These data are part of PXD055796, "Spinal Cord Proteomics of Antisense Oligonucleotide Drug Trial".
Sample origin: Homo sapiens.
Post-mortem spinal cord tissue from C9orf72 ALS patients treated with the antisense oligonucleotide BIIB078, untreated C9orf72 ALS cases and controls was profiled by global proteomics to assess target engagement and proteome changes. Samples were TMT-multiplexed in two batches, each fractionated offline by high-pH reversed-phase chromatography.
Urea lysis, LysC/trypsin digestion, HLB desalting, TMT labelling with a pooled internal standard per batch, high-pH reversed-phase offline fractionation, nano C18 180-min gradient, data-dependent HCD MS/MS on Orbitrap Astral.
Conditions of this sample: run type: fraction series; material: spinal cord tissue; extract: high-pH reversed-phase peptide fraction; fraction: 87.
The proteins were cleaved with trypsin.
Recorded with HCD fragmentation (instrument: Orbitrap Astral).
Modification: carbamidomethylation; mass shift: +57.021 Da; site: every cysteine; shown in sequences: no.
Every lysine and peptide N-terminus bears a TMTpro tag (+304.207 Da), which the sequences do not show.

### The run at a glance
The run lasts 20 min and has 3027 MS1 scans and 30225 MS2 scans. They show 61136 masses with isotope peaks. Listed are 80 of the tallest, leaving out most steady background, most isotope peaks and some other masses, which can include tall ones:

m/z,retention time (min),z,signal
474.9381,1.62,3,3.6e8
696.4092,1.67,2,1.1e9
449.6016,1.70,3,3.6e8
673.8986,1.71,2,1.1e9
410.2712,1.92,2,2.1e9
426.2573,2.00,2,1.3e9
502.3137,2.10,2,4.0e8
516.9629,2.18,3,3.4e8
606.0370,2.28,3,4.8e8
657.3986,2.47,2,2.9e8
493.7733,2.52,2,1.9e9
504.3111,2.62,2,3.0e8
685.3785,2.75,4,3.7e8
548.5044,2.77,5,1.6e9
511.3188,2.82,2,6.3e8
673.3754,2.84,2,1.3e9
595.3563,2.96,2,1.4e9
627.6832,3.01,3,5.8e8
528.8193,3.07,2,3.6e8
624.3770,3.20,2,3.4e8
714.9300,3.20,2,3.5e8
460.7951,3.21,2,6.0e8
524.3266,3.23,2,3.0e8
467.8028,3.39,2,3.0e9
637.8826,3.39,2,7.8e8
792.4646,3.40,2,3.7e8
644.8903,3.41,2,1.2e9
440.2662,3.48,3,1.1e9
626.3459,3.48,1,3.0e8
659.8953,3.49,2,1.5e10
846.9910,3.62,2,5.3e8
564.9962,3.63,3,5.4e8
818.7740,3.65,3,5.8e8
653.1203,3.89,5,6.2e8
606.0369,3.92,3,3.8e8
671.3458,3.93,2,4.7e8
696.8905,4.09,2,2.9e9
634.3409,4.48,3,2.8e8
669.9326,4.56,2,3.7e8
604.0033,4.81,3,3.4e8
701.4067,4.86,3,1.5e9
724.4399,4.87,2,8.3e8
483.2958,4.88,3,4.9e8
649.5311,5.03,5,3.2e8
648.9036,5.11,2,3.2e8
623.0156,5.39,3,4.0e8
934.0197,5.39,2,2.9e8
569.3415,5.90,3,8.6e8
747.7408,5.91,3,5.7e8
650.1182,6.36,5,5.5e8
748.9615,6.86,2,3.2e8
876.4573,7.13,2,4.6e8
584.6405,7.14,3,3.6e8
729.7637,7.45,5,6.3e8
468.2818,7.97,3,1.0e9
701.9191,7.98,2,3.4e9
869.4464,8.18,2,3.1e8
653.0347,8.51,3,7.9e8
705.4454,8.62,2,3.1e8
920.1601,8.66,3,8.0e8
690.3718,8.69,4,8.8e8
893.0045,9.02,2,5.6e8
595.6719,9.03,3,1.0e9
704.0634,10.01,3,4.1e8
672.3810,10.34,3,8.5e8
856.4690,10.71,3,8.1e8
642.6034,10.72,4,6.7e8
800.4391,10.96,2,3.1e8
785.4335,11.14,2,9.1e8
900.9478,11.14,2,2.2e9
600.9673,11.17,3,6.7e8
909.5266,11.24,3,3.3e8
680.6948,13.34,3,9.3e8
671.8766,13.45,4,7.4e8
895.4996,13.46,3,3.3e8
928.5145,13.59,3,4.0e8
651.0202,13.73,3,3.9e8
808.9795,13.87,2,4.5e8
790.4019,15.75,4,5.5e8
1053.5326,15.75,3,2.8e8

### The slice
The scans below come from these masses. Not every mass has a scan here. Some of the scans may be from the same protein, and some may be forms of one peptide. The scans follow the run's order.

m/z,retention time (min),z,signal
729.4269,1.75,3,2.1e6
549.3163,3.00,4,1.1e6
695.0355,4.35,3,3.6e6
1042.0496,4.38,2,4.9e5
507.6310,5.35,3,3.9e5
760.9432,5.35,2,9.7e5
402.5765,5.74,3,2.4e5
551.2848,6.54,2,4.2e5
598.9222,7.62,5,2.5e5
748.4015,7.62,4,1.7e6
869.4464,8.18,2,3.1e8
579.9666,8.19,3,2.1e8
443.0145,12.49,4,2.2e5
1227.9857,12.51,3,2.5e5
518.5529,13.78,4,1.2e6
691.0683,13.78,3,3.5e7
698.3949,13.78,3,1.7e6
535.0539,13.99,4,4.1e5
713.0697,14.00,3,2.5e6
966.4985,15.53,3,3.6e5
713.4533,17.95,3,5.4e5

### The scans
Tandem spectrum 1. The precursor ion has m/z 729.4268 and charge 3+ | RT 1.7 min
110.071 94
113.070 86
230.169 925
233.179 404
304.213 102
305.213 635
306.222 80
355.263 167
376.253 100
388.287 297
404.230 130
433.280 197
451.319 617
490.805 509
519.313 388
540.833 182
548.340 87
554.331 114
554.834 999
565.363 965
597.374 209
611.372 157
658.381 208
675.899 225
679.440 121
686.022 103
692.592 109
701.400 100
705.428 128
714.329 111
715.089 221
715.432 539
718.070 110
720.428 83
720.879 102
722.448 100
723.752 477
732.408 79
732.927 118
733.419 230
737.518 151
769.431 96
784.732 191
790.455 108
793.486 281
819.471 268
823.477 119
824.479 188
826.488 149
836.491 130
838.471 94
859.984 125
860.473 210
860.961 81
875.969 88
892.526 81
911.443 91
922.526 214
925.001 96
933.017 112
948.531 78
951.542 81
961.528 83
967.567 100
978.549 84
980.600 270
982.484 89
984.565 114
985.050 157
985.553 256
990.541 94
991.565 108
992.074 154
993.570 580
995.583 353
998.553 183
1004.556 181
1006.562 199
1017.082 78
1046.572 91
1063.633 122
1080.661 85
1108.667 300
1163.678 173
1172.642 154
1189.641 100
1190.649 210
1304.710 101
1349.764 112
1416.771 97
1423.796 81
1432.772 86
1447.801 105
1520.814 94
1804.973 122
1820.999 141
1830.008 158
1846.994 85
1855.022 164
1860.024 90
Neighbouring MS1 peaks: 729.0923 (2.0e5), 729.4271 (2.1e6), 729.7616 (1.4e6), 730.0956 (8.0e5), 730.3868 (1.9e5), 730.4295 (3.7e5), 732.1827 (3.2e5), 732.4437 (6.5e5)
Peak assignments:
y1 +K 451.32
y3 +RN[+0.9840] 722.45
y4 +N 836.49
b1 +K 737.52
b3 +QD 980.60
b3^2+ 490.81
b4^2+ +G 519.31
b5 +A 1108.67
b5^2+ 554.83
b6^2+ +I 611.37
b7^2+ +E 675.90
b8^2+ +N 732.93
y2-H2O 548.34
y3-NH3 705.43
y4-NH3 819.47
y8-NH3 1189.64
b8-NH3 1447.80
a5 1080.66
prec-NH3^3+ 723.75
cleaved tag 305.21
Match: KQDGAIENRN[+0.9840]K (tentative); alternatively KQDGAIEN[+0.9840]RNK (doubtful)

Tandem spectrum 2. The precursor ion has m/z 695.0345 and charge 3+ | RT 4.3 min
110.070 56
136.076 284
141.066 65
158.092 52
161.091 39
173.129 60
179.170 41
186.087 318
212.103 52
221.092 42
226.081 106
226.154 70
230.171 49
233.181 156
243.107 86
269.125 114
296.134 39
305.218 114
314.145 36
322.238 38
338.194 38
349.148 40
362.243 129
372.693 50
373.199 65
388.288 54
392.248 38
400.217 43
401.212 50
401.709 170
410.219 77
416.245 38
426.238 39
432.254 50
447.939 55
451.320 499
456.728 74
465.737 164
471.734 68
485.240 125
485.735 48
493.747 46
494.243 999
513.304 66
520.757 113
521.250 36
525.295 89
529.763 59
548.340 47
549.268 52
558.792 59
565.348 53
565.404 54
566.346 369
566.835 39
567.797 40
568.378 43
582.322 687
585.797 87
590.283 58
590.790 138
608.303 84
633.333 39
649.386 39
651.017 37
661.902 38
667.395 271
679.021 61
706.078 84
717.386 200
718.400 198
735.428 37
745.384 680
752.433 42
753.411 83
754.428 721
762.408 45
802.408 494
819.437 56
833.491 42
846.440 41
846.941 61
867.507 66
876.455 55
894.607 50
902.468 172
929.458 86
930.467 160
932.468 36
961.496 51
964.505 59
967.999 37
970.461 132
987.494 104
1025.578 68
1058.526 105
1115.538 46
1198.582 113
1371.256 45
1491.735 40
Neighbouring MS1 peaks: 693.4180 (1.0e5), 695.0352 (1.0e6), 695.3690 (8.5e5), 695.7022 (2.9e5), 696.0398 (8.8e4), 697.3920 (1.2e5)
Peak assignments:
y1 +K 451.32
y2 +D 566.35
y3 +T 667.40
y4 +S 754.43
y5 +L 867.51
y7 +GT 1025.58
b2 +GY 525.30
b3 +G 582.32
b4 +Y 745.38
b5 +G 802.41
b6 +Q 930.47
b7 +G 987.49
b8 +A 1058.53
b9 +G 1115.54
y2-H2O 548.34
y3-H2O 649.39
b7-NH3 970.46
b10-H2O 1198.58
a4 717.39
a6 902.47
int GQ-CO 158.09
int GQ 186.09
int YG 221.09
int GQG 243.11
int GQGA 314.15
int YGQ 349.15
imm Y 136.08
Match: GYGYGQGAGTLSTDK (confident)

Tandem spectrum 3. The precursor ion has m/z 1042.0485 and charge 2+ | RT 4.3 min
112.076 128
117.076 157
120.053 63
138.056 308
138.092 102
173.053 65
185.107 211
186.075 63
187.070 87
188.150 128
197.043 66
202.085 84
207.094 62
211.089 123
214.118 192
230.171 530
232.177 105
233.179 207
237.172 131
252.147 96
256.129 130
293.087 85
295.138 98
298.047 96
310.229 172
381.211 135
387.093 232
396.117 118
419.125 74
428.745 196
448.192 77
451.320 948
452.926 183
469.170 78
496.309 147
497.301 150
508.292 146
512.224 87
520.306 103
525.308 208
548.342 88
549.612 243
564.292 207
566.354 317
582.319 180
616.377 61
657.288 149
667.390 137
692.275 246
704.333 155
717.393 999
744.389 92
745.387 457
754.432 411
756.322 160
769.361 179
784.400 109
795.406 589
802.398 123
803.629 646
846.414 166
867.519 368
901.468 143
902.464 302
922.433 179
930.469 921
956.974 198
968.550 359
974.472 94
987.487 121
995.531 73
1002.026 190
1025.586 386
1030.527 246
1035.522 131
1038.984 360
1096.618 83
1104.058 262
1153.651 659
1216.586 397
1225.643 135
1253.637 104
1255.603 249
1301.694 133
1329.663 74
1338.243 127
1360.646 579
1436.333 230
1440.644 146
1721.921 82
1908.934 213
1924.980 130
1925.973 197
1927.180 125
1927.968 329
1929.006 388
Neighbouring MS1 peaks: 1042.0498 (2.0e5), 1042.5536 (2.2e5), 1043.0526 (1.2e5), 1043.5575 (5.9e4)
The same neutral mass as scan 2, in a different charge state and at about the same time. Shared peaks include scan 2's b6, b7, y1, y2, y3, y4, y5 and y7.
Peak assignments:
y1 +K 451.32
y2 +D 566.35
y3 +T 667.39
y4 +S 754.43
y5 +L 867.52
y6 +T 968.55
y7 +G 1025.59
y8 +A 1096.62
y9 +G 1153.65
b2 +GY 525.31
b3 +G 582.32
b4 +Y 745.39
b5 +G 802.40
b6 +Q 930.47
b7 +G 987.49
b10 +AGT 1216.59
b11 +L 1329.66
y2-H2O 548.34
b5-H2O 784.40
a2 497.30
a4 717.39
a6 902.46
Match: GYGYGQGAGTLSTDK (confident)

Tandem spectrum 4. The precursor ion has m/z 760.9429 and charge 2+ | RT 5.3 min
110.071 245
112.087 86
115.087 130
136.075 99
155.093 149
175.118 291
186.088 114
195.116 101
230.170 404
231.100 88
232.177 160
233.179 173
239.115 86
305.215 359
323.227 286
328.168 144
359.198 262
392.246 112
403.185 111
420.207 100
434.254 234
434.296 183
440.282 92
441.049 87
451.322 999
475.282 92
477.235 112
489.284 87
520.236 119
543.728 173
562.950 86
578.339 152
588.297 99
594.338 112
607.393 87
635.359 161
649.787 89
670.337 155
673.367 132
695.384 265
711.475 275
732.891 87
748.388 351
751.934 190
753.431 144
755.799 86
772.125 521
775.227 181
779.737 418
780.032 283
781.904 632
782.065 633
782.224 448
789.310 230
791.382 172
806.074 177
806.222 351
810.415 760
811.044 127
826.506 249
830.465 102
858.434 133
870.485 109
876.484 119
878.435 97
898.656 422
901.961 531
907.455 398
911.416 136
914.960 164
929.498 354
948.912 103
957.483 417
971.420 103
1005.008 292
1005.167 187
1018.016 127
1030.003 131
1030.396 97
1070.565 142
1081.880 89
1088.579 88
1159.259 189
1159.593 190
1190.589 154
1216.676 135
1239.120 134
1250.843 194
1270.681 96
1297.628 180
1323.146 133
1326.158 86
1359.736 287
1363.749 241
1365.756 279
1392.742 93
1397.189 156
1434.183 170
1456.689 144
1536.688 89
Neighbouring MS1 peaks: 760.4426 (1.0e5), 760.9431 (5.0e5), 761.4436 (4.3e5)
Peak assignments:
y1 +K 451.32
y3 +FI 711.48
y4 +D 826.51
b1 +S 392.25
b3 +TT 594.34
b4 +T 695.38
b5 +D 810.42
b6 +F 957.48
b7 +I 1070.57
y1-NH3 434.30
b2-H2O 475.28
prec-H2O^2+ 751.93
cleaved tag 305.22
Match: STTTDFIK (confident)

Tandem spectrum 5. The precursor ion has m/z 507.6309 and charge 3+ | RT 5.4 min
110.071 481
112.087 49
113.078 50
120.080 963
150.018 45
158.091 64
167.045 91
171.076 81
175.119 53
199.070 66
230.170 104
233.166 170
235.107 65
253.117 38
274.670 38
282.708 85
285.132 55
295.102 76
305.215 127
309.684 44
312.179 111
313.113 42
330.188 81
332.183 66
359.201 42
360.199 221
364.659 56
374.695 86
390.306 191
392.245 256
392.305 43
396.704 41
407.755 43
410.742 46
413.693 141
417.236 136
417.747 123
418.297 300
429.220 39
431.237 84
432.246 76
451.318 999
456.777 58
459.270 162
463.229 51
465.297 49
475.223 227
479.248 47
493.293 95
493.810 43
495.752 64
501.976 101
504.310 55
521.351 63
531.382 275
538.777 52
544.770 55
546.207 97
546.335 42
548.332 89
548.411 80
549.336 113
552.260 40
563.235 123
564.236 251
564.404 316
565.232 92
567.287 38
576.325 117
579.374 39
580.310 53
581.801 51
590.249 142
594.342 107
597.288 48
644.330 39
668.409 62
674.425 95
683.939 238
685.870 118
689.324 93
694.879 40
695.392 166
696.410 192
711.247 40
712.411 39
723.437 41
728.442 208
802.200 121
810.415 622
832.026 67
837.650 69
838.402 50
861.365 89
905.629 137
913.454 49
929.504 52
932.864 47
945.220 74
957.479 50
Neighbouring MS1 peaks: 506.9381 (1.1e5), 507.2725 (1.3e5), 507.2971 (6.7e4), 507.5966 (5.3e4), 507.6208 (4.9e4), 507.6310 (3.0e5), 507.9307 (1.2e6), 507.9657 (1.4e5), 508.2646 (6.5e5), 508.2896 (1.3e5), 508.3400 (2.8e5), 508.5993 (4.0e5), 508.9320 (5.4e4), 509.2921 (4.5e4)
The same neutral mass as scan 4, in a different charge state and at about the same time. Shared peaks include that scan's b1, b3, b4, b5, b6 and y1.
Peak assignments:
y1 +K 451.32
y2 +I 564.40
y2^2+ 282.71
b1 +S 392.25
b2 +T 493.29
b3 +T 594.34
b4 +T 695.39
b5 +D 810.42
b6 +F 957.48
b3-H2O 576.33
a2 465.30
imm F 120.08
cleaved tag 305.22
Match: STTTDFIK (confident)

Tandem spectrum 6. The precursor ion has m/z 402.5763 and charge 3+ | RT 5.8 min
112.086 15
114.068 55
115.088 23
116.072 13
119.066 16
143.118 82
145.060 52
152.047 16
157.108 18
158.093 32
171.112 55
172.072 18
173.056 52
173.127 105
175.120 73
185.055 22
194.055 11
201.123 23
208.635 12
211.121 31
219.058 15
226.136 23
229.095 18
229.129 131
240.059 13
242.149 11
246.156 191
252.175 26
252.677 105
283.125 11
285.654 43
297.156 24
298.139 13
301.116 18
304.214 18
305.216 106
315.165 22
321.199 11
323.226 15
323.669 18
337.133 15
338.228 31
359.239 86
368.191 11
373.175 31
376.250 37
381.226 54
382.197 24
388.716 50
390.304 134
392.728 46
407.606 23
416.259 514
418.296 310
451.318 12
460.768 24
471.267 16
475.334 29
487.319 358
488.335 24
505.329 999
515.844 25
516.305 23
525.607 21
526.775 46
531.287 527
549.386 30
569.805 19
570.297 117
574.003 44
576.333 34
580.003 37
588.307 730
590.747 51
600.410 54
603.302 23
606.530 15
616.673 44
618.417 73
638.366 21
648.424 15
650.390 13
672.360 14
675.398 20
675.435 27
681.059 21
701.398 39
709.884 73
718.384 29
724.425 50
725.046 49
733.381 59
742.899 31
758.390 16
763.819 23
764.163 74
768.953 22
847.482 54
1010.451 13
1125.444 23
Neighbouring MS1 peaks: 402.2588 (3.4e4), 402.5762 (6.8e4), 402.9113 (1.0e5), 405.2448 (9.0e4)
Peak assignments:
y1 +R 175.12
y2 +A 246.16
y3 +I 359.24
y4 +G 416.26
y4^2+ 208.64
y5 +D 531.29
y6 +G 588.31
y7 +I 701.40
b1 +L 418.30
b2 +S 505.33
b3 +I 618.42
b4 +G 675.44
b6 +DG 847.48
y1-H2O 157.11
y1-NH3 158.09
y2-NH3 229.13
y6-H2O 570.30
y6-H2O^2+ 285.65
b2-H2O 487.32
b3-H2O 600.41
a1 390.30
int IG-CO 143.12
int GD-CO 145.06
int IG 171.11
int GD 173.06
int SI-CO 173.13
int SI 201.12
int GIA 242.15
imm R-NH3 112.09
cleaved tag 305.22
Match: LSIGDGIAR (confident)

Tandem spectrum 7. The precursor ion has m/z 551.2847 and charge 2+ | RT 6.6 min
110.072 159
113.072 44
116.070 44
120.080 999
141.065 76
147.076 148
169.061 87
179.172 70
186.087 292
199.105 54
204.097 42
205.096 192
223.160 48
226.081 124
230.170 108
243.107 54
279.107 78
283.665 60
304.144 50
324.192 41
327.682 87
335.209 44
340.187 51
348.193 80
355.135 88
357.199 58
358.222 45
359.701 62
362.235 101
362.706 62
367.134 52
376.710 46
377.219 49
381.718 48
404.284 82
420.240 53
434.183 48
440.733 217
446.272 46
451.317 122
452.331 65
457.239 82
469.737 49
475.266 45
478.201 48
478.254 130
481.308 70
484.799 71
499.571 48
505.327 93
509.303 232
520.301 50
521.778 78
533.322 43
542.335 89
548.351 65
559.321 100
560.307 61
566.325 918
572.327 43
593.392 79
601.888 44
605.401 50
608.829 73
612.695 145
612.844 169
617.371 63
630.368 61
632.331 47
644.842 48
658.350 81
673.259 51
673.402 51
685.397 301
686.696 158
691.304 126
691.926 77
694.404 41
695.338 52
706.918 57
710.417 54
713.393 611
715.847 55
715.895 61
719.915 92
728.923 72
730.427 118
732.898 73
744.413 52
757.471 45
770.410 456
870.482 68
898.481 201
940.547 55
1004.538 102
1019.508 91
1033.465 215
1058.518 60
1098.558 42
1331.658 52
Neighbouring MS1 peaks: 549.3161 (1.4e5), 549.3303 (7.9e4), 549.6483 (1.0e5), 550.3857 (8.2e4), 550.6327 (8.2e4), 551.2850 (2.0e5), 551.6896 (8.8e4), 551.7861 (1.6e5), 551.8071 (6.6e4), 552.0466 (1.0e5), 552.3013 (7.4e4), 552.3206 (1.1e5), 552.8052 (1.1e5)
Peak assignments:
y2 +AG 147.08
y3 +G 204.10
b1 +G 362.24
b2 +F 509.30
b3 +G 566.33
b4 +F 713.39
b5 +G 770.41
b6 +Q 898.48
y3-H2O 186.09
a2 481.31
a4 685.40
a6 870.48
int GQG 243.11
imm F 120.08
Match: GFGFGQGAG (confident)

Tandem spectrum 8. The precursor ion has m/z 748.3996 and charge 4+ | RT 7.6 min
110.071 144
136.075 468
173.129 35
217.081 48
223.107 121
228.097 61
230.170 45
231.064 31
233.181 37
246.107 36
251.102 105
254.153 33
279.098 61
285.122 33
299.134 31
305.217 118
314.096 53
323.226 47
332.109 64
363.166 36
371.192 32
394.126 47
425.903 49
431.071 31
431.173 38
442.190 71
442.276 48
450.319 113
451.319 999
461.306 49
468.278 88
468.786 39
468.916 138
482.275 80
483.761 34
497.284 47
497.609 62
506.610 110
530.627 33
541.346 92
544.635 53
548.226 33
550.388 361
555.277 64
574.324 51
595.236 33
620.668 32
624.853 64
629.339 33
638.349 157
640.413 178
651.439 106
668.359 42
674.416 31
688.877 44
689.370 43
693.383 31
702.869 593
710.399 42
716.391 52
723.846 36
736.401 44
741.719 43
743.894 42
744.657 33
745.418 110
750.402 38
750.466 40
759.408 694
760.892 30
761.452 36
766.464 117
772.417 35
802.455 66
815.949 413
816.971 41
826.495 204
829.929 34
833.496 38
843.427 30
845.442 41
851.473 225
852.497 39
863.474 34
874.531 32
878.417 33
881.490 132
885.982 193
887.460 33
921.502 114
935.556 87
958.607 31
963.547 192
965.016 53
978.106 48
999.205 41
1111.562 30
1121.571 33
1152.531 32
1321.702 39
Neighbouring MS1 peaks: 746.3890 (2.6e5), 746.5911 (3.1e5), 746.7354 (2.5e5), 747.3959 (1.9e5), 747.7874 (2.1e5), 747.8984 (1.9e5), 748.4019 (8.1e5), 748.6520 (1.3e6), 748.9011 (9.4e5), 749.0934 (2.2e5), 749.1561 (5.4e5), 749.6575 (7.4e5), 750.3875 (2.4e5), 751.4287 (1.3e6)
Peak assignments:
y1 +K 451.32
y2 +V 550.39
y3 +T 651.44
y4 +D 766.46
y5 +D 881.49
b1 +H 442.28
b2 +V 541.35
b3 +V 640.41
b4 +W 826.50
b5 +H 963.55
b5^2+ 482.28
b7^2+ +PS 574.32
b8^2+ +Q 638.35
b8^3+ 425.90
b9^2+ +E 702.87
b9^3+ 468.92
b10^2+ +L 759.41
b10^3+ 506.61
b11^2+ +L 815.95
b12^2+ +A 851.47
b14^3+ +SA 620.67
y5-H2O 863.47
b8-H2O^2+ 629.34
b10-H2O^2+ 750.40
b13-H2O^2+ 885.98
b14-H2O^2+ 921.50
b15-H2O^2+ 965.02
a5 935.56
prec-H2O^4+ 743.89
int DT 217.08
int SY-CO 223.11
int SAS-H2O 228.10
int SAS 246.11
int SY 251.10
int YD 279.10
int DDT-H2O 314.10
int DDT 332.11
int QEL 371.19
int YDD 394.13
int DDTV 431.17
int PSQE 442.19
int PSQEL 555.28
int PSQELL 668.36
imm H 110.07
imm Y 136.08
Match: HVVWHPSQELLASASYDDTVK (confident)

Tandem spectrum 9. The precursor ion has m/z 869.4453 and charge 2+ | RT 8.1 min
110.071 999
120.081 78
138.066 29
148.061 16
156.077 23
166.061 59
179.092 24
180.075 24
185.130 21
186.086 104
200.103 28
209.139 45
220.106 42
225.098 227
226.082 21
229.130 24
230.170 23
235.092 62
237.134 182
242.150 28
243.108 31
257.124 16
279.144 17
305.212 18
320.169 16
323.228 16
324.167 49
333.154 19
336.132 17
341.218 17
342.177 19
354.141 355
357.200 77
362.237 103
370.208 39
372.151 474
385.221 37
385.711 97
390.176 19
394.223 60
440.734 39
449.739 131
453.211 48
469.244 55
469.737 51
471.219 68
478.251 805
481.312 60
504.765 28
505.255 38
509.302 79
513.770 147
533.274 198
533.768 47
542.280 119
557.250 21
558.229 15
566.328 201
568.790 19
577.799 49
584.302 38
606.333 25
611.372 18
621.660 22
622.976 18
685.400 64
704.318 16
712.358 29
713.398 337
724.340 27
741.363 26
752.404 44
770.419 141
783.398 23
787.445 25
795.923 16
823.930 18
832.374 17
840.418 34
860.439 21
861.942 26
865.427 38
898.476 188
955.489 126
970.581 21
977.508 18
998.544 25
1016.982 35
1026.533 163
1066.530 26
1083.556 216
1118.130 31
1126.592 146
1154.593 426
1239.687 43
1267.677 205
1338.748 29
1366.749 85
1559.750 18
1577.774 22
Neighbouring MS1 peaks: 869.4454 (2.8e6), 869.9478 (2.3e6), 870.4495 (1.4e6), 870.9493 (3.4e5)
Compared with scan 7, the neutral mass is about 636.32 Da heavier. Shared peaks include scan 7's b1, b2, b3, b4, b5 and b6. Shifted by that mass: that scan's y2 to 783.40 (y8 here), y3 to 840.42 (y9 here).
Peak assignments:
y1 +E 148.06
y2 +S 235.09
y3 +H 372.15
y4 +V 471.22
y5 +L 584.30
y7 +GA 712.36
y8 +A 783.40
y9 +G 840.42
b1 +G 362.24
b2 +F 509.30
b3 +G 566.33
b4 +F 713.40
b5 +G 770.42
b6 +Q 898.48
b7 +G 955.49
b8 +A 1026.53
b9 +G 1083.56
b10 +A 1154.59
b11 +L 1267.68
b12 +V 1366.75
b13^2+ +H 752.40
b14^2+ +S 795.92
y3-H2O 354.14
y4-H2O 453.21
b9-NH3 1066.53
a2 481.31
a4 685.40
a8 998.54
a10 1126.59
a11 1239.69
a12 1338.75
prec-H2O^2+ 860.44
int AL 185.13
int GQ 186.09
int AGA 200.10
int VH-CO 209.14
int HS 225.10
int VH 237.13
int GAL 242.15
int GQG 243.11
int QGA 257.12
int VHS 324.17
int FGQ 333.15
int GALV 341.22
int GFGQ 390.18
imm H 110.07
imm F 120.08
cleaved tag 305.21
Match: GFGFGQGAGALVHSE (confident)

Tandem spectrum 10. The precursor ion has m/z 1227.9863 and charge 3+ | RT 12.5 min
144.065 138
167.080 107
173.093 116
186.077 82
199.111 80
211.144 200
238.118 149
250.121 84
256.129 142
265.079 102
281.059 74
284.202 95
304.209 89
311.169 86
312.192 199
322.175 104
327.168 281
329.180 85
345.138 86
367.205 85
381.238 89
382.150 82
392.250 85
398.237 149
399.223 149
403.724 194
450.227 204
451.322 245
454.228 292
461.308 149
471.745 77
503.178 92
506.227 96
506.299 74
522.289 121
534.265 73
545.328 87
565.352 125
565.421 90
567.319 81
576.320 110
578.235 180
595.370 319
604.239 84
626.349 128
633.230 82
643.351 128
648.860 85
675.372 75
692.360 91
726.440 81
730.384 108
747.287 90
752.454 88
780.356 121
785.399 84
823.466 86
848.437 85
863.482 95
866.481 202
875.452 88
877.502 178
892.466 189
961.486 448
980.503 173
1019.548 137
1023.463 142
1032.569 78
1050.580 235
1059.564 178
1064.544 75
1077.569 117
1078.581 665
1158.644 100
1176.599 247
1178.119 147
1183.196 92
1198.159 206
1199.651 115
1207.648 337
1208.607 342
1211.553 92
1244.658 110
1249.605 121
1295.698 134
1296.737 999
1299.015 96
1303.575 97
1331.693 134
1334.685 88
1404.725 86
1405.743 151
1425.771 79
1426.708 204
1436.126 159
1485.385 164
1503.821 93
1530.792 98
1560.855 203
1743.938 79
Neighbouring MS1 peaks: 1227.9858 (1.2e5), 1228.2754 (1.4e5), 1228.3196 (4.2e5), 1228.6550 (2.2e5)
Peak assignments:
y1 +K 451.32
y3 +GS 595.37
y9 1199.65
y10 +P 1296.74
y10^2+ 648.86
y29^3+ 1059.56
b1 +S 392.25
b2 +N 506.30
b6 892.47
b8 +SV 1078.58
b12 1404.73
b13 +V 1503.82
b6-NH3 875.45
b7-H2O 961.49
b10-H2O 1244.66
a8 1050.58
int PSA-H2O 238.12
int PSA 256.13
int TPL 312.19
int PSAA 327.17
int SLQ 329.18
int PLNE 454.23
Match: SNTPTSSVPSAAVTPLNESLQPLGDYGVGSK (fairly confident)

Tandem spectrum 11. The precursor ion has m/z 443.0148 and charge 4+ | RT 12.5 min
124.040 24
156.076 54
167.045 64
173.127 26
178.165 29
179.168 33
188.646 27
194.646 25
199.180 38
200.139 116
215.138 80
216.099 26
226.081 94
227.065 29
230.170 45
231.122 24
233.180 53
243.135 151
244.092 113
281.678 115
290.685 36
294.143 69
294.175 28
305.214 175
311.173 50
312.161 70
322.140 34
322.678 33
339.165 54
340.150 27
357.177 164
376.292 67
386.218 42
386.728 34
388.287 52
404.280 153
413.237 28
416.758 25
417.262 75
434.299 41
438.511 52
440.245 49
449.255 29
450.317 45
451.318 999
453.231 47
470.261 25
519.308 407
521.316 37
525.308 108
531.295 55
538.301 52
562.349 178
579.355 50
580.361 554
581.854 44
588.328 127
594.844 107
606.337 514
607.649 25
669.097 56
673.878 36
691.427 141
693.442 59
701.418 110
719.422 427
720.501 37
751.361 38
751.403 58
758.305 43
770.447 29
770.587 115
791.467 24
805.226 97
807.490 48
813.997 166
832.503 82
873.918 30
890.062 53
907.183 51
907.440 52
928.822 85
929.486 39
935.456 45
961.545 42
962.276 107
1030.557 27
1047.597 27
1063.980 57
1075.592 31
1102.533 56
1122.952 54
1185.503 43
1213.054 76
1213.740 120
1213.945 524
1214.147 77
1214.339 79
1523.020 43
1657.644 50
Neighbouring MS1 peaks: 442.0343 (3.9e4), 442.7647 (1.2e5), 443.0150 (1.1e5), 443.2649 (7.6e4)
Peak assignments:
y1 +K 451.32
y2 +E 580.36
y2^2+ 290.69
y3 +L 693.44
y4 +N 807.49
y6^2+ +LE 525.31
y7^2+ +L 581.85
b1 +V 404.28
b2 +D 519.31
b3 +S 606.34
b4 +L 719.42
b5 +L 832.50
b6 +E 961.55
b7 +N 1075.59
y1-NH3 434.30
y2-H2O 562.35
y2-H2O^2+ 281.68
y9-H2O^2+ 673.88
b3-H2O 588.33
b4-H2O 701.42
a1 376.29
a4 691.43
a7 1047.60
prec-NH3^4+ 438.51
int LE-CO 215.14
int EN-H2O 226.08
int LE 243.14
int EN 244.09
int LEN-H2O 339.17
int LEN 357.18
int LLEN 470.26
cleaved tag 305.21
Match: VDSLLENLEK at M+1 (confident)

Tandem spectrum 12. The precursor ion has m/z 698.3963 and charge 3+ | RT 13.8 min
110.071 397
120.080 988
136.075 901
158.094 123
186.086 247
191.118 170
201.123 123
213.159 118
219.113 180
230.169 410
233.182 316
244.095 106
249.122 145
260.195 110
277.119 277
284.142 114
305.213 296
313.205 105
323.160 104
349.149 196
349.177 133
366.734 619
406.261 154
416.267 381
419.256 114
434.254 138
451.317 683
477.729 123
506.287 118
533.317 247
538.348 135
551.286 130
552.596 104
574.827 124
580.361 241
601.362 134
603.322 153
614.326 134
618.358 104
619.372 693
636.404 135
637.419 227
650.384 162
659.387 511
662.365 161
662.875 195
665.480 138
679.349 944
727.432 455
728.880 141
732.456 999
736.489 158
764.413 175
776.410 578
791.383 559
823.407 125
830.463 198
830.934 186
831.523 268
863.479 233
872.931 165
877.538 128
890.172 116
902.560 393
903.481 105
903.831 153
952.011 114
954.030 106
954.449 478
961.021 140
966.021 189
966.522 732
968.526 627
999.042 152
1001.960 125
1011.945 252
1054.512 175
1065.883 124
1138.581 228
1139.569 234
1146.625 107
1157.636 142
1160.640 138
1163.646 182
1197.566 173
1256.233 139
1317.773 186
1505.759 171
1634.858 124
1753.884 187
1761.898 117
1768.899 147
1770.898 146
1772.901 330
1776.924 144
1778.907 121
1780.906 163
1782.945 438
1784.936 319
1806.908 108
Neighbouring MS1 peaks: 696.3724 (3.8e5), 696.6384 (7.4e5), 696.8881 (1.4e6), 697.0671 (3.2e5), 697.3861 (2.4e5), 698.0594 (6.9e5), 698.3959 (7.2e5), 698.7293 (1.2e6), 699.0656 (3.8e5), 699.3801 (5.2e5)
Peak assignments:
y1 +K 451.32
y2 +S 538.35
y3 +V 637.42
y4 +V 736.49
y9 1317.77
y9^2+ 659.39
y12^2+ +VQD 830.46
b1 +E 434.25
b2 +V 533.32
b4 +QD 776.41
y9-H2O^2+ 650.38
a1 406.26
imm F 120.08
cleaved tag 305.21
Match: EVQDLAFLDVVSK, carrying a sodium ion in place of a proton (+21.982 Da) at an undetermined site (fairly confident)

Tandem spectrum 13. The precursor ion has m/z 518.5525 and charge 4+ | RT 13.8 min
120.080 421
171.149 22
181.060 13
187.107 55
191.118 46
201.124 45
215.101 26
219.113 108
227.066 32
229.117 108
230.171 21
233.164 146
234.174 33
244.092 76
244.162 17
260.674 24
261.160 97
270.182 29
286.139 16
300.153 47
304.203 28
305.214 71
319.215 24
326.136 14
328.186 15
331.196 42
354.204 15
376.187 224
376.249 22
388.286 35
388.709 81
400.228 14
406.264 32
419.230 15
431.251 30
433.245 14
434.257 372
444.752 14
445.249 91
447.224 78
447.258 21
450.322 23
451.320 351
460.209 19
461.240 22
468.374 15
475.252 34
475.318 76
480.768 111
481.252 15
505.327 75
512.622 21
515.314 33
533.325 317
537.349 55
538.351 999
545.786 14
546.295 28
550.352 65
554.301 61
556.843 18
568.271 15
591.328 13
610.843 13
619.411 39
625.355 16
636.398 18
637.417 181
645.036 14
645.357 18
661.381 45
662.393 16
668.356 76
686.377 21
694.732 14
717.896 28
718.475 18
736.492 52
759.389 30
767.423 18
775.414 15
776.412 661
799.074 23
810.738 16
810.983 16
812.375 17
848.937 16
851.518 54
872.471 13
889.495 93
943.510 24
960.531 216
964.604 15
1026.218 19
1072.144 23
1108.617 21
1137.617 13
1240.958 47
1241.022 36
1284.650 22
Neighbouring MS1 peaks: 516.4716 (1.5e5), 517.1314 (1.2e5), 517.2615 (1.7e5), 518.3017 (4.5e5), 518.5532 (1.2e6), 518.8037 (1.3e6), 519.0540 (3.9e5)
Relative to scan 12, this peptide measures about 21.99 Da lighter. Shared peaks include scan 12's b1, b2, b4, y1, y2, y3 and y4.
Peak assignments:
y1 +K 451.32
y2 +S 538.35
y3 +V 637.42
y3^2+ 319.22
y4 +V 736.49
y5 +D 851.52
y6 +L 964.60
b1 +E 434.26
b2 +V 533.33
b3 +Q 661.38
b4 +D 776.41
b5 +L 889.50
b6 +A 960.53
y2-H2O^2+ 260.67
y3-H2O 619.41
y4-H2O 718.48
b2-H2O 515.31
b4-NH3 759.39
b5-NH3 872.47
b6-NH3 943.51
a1 406.26
a2 505.33
int VS 187.11
int AF-CO 191.12
int DL-CO 201.12
int DV 215.10
int AF 219.11
int DL 229.12
int FL-CO 233.16
int QD 244.09
int FL 261.16
int DLA 300.15
int LDV 328.19
int FLD 376.19
int DLAF 447.22
int FLDV 475.25
imm F 120.08
cleaved tag 305.21
Match: EVQDLAFLDVVSK (confident)

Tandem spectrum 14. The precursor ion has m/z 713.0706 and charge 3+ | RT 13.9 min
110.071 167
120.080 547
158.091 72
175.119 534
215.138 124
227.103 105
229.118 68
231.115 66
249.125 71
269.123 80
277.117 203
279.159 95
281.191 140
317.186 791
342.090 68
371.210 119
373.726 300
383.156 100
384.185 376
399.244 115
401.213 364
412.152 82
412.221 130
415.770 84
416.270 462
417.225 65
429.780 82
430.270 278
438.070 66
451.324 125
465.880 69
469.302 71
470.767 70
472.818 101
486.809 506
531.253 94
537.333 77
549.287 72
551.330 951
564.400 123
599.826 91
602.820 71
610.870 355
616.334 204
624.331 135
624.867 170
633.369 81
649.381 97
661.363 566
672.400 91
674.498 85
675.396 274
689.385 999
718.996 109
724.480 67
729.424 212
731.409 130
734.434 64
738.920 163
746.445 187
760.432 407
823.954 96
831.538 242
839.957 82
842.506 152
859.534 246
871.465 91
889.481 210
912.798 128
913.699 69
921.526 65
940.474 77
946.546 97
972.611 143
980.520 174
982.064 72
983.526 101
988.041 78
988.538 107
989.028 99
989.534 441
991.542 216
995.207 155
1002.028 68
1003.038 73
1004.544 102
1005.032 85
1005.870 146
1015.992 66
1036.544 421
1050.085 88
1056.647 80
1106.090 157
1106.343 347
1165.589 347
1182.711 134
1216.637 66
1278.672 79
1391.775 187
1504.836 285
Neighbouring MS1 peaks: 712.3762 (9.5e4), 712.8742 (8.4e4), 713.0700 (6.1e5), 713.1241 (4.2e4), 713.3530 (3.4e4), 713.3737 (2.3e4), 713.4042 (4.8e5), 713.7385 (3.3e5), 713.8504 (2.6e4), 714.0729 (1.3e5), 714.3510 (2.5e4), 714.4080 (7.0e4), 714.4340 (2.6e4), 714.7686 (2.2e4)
Peak assignments:
y1 +R 175.12
y3 +PE 401.21
y5 +IF 661.36
y6 +V 760.43
y7 +E 889.48
y8 +F 1036.54
y9 +E 1165.59
y10 +I 1278.67
y11 +I 1391.78
y12 +L 1504.84
b3 +RGD 633.37
b3^2+ 317.19
b4 +L 746.45
b4^2+ 373.73
b5 +I 859.53
b5^2+ 430.27
b6 +I 972.61
b6^2+ 486.81
b7^2+ +E 551.33
b8^2+ +F 624.87
b9^2+ +E 689.39
b10^2+ +V 738.92
y1-NH3 158.09
y3-NH3 384.19
y4-NH3 531.25
y7-H2O 871.47
b3-NH3 616.33
b4-NH3 729.42
b5-NH3 842.51
a5 831.54
int PE 227.10
int DL 229.12
int EF-CO 249.13
int EF 277.12
int LIIE 469.30
imm F 120.08
Match: RGDLIIEFEVIFPER (confident)

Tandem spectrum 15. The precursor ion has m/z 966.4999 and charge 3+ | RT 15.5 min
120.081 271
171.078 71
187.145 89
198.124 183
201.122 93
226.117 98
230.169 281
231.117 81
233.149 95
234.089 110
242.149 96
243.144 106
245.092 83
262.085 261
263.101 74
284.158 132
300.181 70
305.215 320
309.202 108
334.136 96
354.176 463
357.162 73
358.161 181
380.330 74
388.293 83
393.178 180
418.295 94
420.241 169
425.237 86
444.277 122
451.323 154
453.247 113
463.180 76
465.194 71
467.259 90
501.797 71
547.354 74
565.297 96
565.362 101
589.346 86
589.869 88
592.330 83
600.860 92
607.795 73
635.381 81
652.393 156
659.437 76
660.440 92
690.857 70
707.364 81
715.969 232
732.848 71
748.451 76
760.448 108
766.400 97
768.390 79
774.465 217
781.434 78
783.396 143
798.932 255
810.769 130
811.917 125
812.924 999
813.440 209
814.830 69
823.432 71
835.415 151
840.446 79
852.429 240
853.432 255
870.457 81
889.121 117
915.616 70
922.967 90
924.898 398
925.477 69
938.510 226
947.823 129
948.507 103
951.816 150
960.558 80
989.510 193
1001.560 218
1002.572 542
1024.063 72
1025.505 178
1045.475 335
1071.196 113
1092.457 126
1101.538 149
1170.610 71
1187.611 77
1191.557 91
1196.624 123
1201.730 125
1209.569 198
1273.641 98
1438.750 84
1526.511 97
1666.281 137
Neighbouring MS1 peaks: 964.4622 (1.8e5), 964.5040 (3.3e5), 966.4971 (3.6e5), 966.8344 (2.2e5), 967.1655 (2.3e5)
Peak assignments:
y2 +TI 233.15
y3 +C 393.18
y11 1273.64
b1 +D 420.24
b6 1045.48
b8^2+ +FK 812.92
b10^2+ +PQ 925.48
b11^2+ +Q 989.51
b15^2+ 1196.62
b15-H2O^2+ 1187.61
imm F 120.08
cleaved tag 305.22
Match: DFSEFDFKPQQLVSDICTI (confident)

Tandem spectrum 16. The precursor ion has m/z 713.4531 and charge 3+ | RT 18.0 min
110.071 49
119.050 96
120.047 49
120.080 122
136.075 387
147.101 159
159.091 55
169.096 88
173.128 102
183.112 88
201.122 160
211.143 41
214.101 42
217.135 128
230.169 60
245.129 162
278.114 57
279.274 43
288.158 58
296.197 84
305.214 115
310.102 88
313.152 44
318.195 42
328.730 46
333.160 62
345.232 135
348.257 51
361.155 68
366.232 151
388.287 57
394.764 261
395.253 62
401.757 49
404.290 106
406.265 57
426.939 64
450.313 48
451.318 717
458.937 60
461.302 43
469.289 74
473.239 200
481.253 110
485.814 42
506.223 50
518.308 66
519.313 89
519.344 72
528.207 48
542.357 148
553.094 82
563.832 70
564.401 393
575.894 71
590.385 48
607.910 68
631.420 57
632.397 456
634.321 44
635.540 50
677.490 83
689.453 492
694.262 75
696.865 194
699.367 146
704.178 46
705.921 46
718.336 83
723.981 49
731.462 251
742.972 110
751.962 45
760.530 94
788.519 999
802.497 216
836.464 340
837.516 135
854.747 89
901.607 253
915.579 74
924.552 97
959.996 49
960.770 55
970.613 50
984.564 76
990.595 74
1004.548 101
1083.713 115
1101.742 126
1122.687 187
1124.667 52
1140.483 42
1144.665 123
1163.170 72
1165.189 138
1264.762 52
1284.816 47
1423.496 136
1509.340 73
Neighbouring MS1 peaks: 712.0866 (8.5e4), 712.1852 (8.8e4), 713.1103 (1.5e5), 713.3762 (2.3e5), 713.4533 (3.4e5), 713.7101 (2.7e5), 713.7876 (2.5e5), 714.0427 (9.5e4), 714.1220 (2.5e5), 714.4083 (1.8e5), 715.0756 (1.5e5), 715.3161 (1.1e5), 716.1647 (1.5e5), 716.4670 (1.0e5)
Peak assignments:
y1 +K 451.32
y2 +L 564.40
y3 +L 677.49
y4 +C 837.52
y5 +S 924.55
y6^2+ +I 519.31
y7 +S 1124.67
b1 +T 406.27
b2 +L 519.34
b4 +LG 689.45
b5 +V 788.52
b6 +I 901.61
b8-H2O 1083.71
a5 760.53
int SIS 288.16
int ISC 361.16
cleaved tag 305.21
Match: TLLGVILSISCLLK (confident)

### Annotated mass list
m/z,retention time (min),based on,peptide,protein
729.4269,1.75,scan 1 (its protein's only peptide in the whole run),KQDGAIENRN[+0.9840]K (uncertain),ATP2B1 (rests on one peptide)
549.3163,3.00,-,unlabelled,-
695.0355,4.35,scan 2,GYGYGQGAGTLSTDK,CSRP1
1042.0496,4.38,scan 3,GYGYGQGAGTLSTDK,CSRP1
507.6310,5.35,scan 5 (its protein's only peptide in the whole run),STTTDFIK,IDH3B (rests on one peptide)
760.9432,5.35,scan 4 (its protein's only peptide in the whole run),STTTDFIK,IDH3B (rests on one peptide)
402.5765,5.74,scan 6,LSIGDGIAR,ATP5F1A
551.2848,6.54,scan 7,GFGFGQGAG,CSRP1
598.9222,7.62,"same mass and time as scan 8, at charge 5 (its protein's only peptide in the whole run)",HVVWHPSQELLASASYDDTVK,CIAO1 (rests on one peptide)
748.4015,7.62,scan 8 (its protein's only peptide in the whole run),HVVWHPSQELLASASYDDTVK,CIAO1 (rests on one peptide)
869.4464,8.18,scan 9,GFGFGQGAGALVHSE,CSRP1
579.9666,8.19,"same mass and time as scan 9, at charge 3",GFGFGQGAGALVHSE,CSRP1
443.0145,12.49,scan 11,VDSLLENLEK at M+1,HNRNPC (or a close relative)
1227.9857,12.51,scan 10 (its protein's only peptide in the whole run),SNTPTSSVPSAAVTPLNESLQPLGDYGVGSK,MAPK8IP3 (rests on one peptide)
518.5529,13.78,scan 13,EVQDLAFLDVVSK,RAP1GDS1
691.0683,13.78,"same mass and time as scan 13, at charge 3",EVQDLAFLDVVSK,RAP1GDS1
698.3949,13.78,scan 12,"EVQDLAFLDVVSK and a sodium ion in place of a proton (+21.982 Da), position not fixed by the fragments",RAP1GDS1
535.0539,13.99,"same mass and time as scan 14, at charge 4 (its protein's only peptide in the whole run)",RGDLIIEFEVIFPER,DNAJB1 (rests on one peptide)
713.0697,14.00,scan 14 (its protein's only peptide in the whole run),RGDLIIEFEVIFPER,DNAJB1 (rests on one peptide)
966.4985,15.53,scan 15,DFSEFDFKPQQLVSDICTI,UBE4A
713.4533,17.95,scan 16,TLLGVILSISCLLK,UBE4A

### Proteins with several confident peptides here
- Scans 2, 3, 7 and 9: 3 peptides of Cysteine and glycine-rich protein 1 (CSRP1, P21291). These scans cover residues 70-84 and 179-193 of its 193 residues.
- Scans 15 and 16: 2 peptides of Ubiquitin conjugation factor E4 A (UBE4A, Q14139). These scans cover residues 328-341 and 900-918 of its 1066 residues.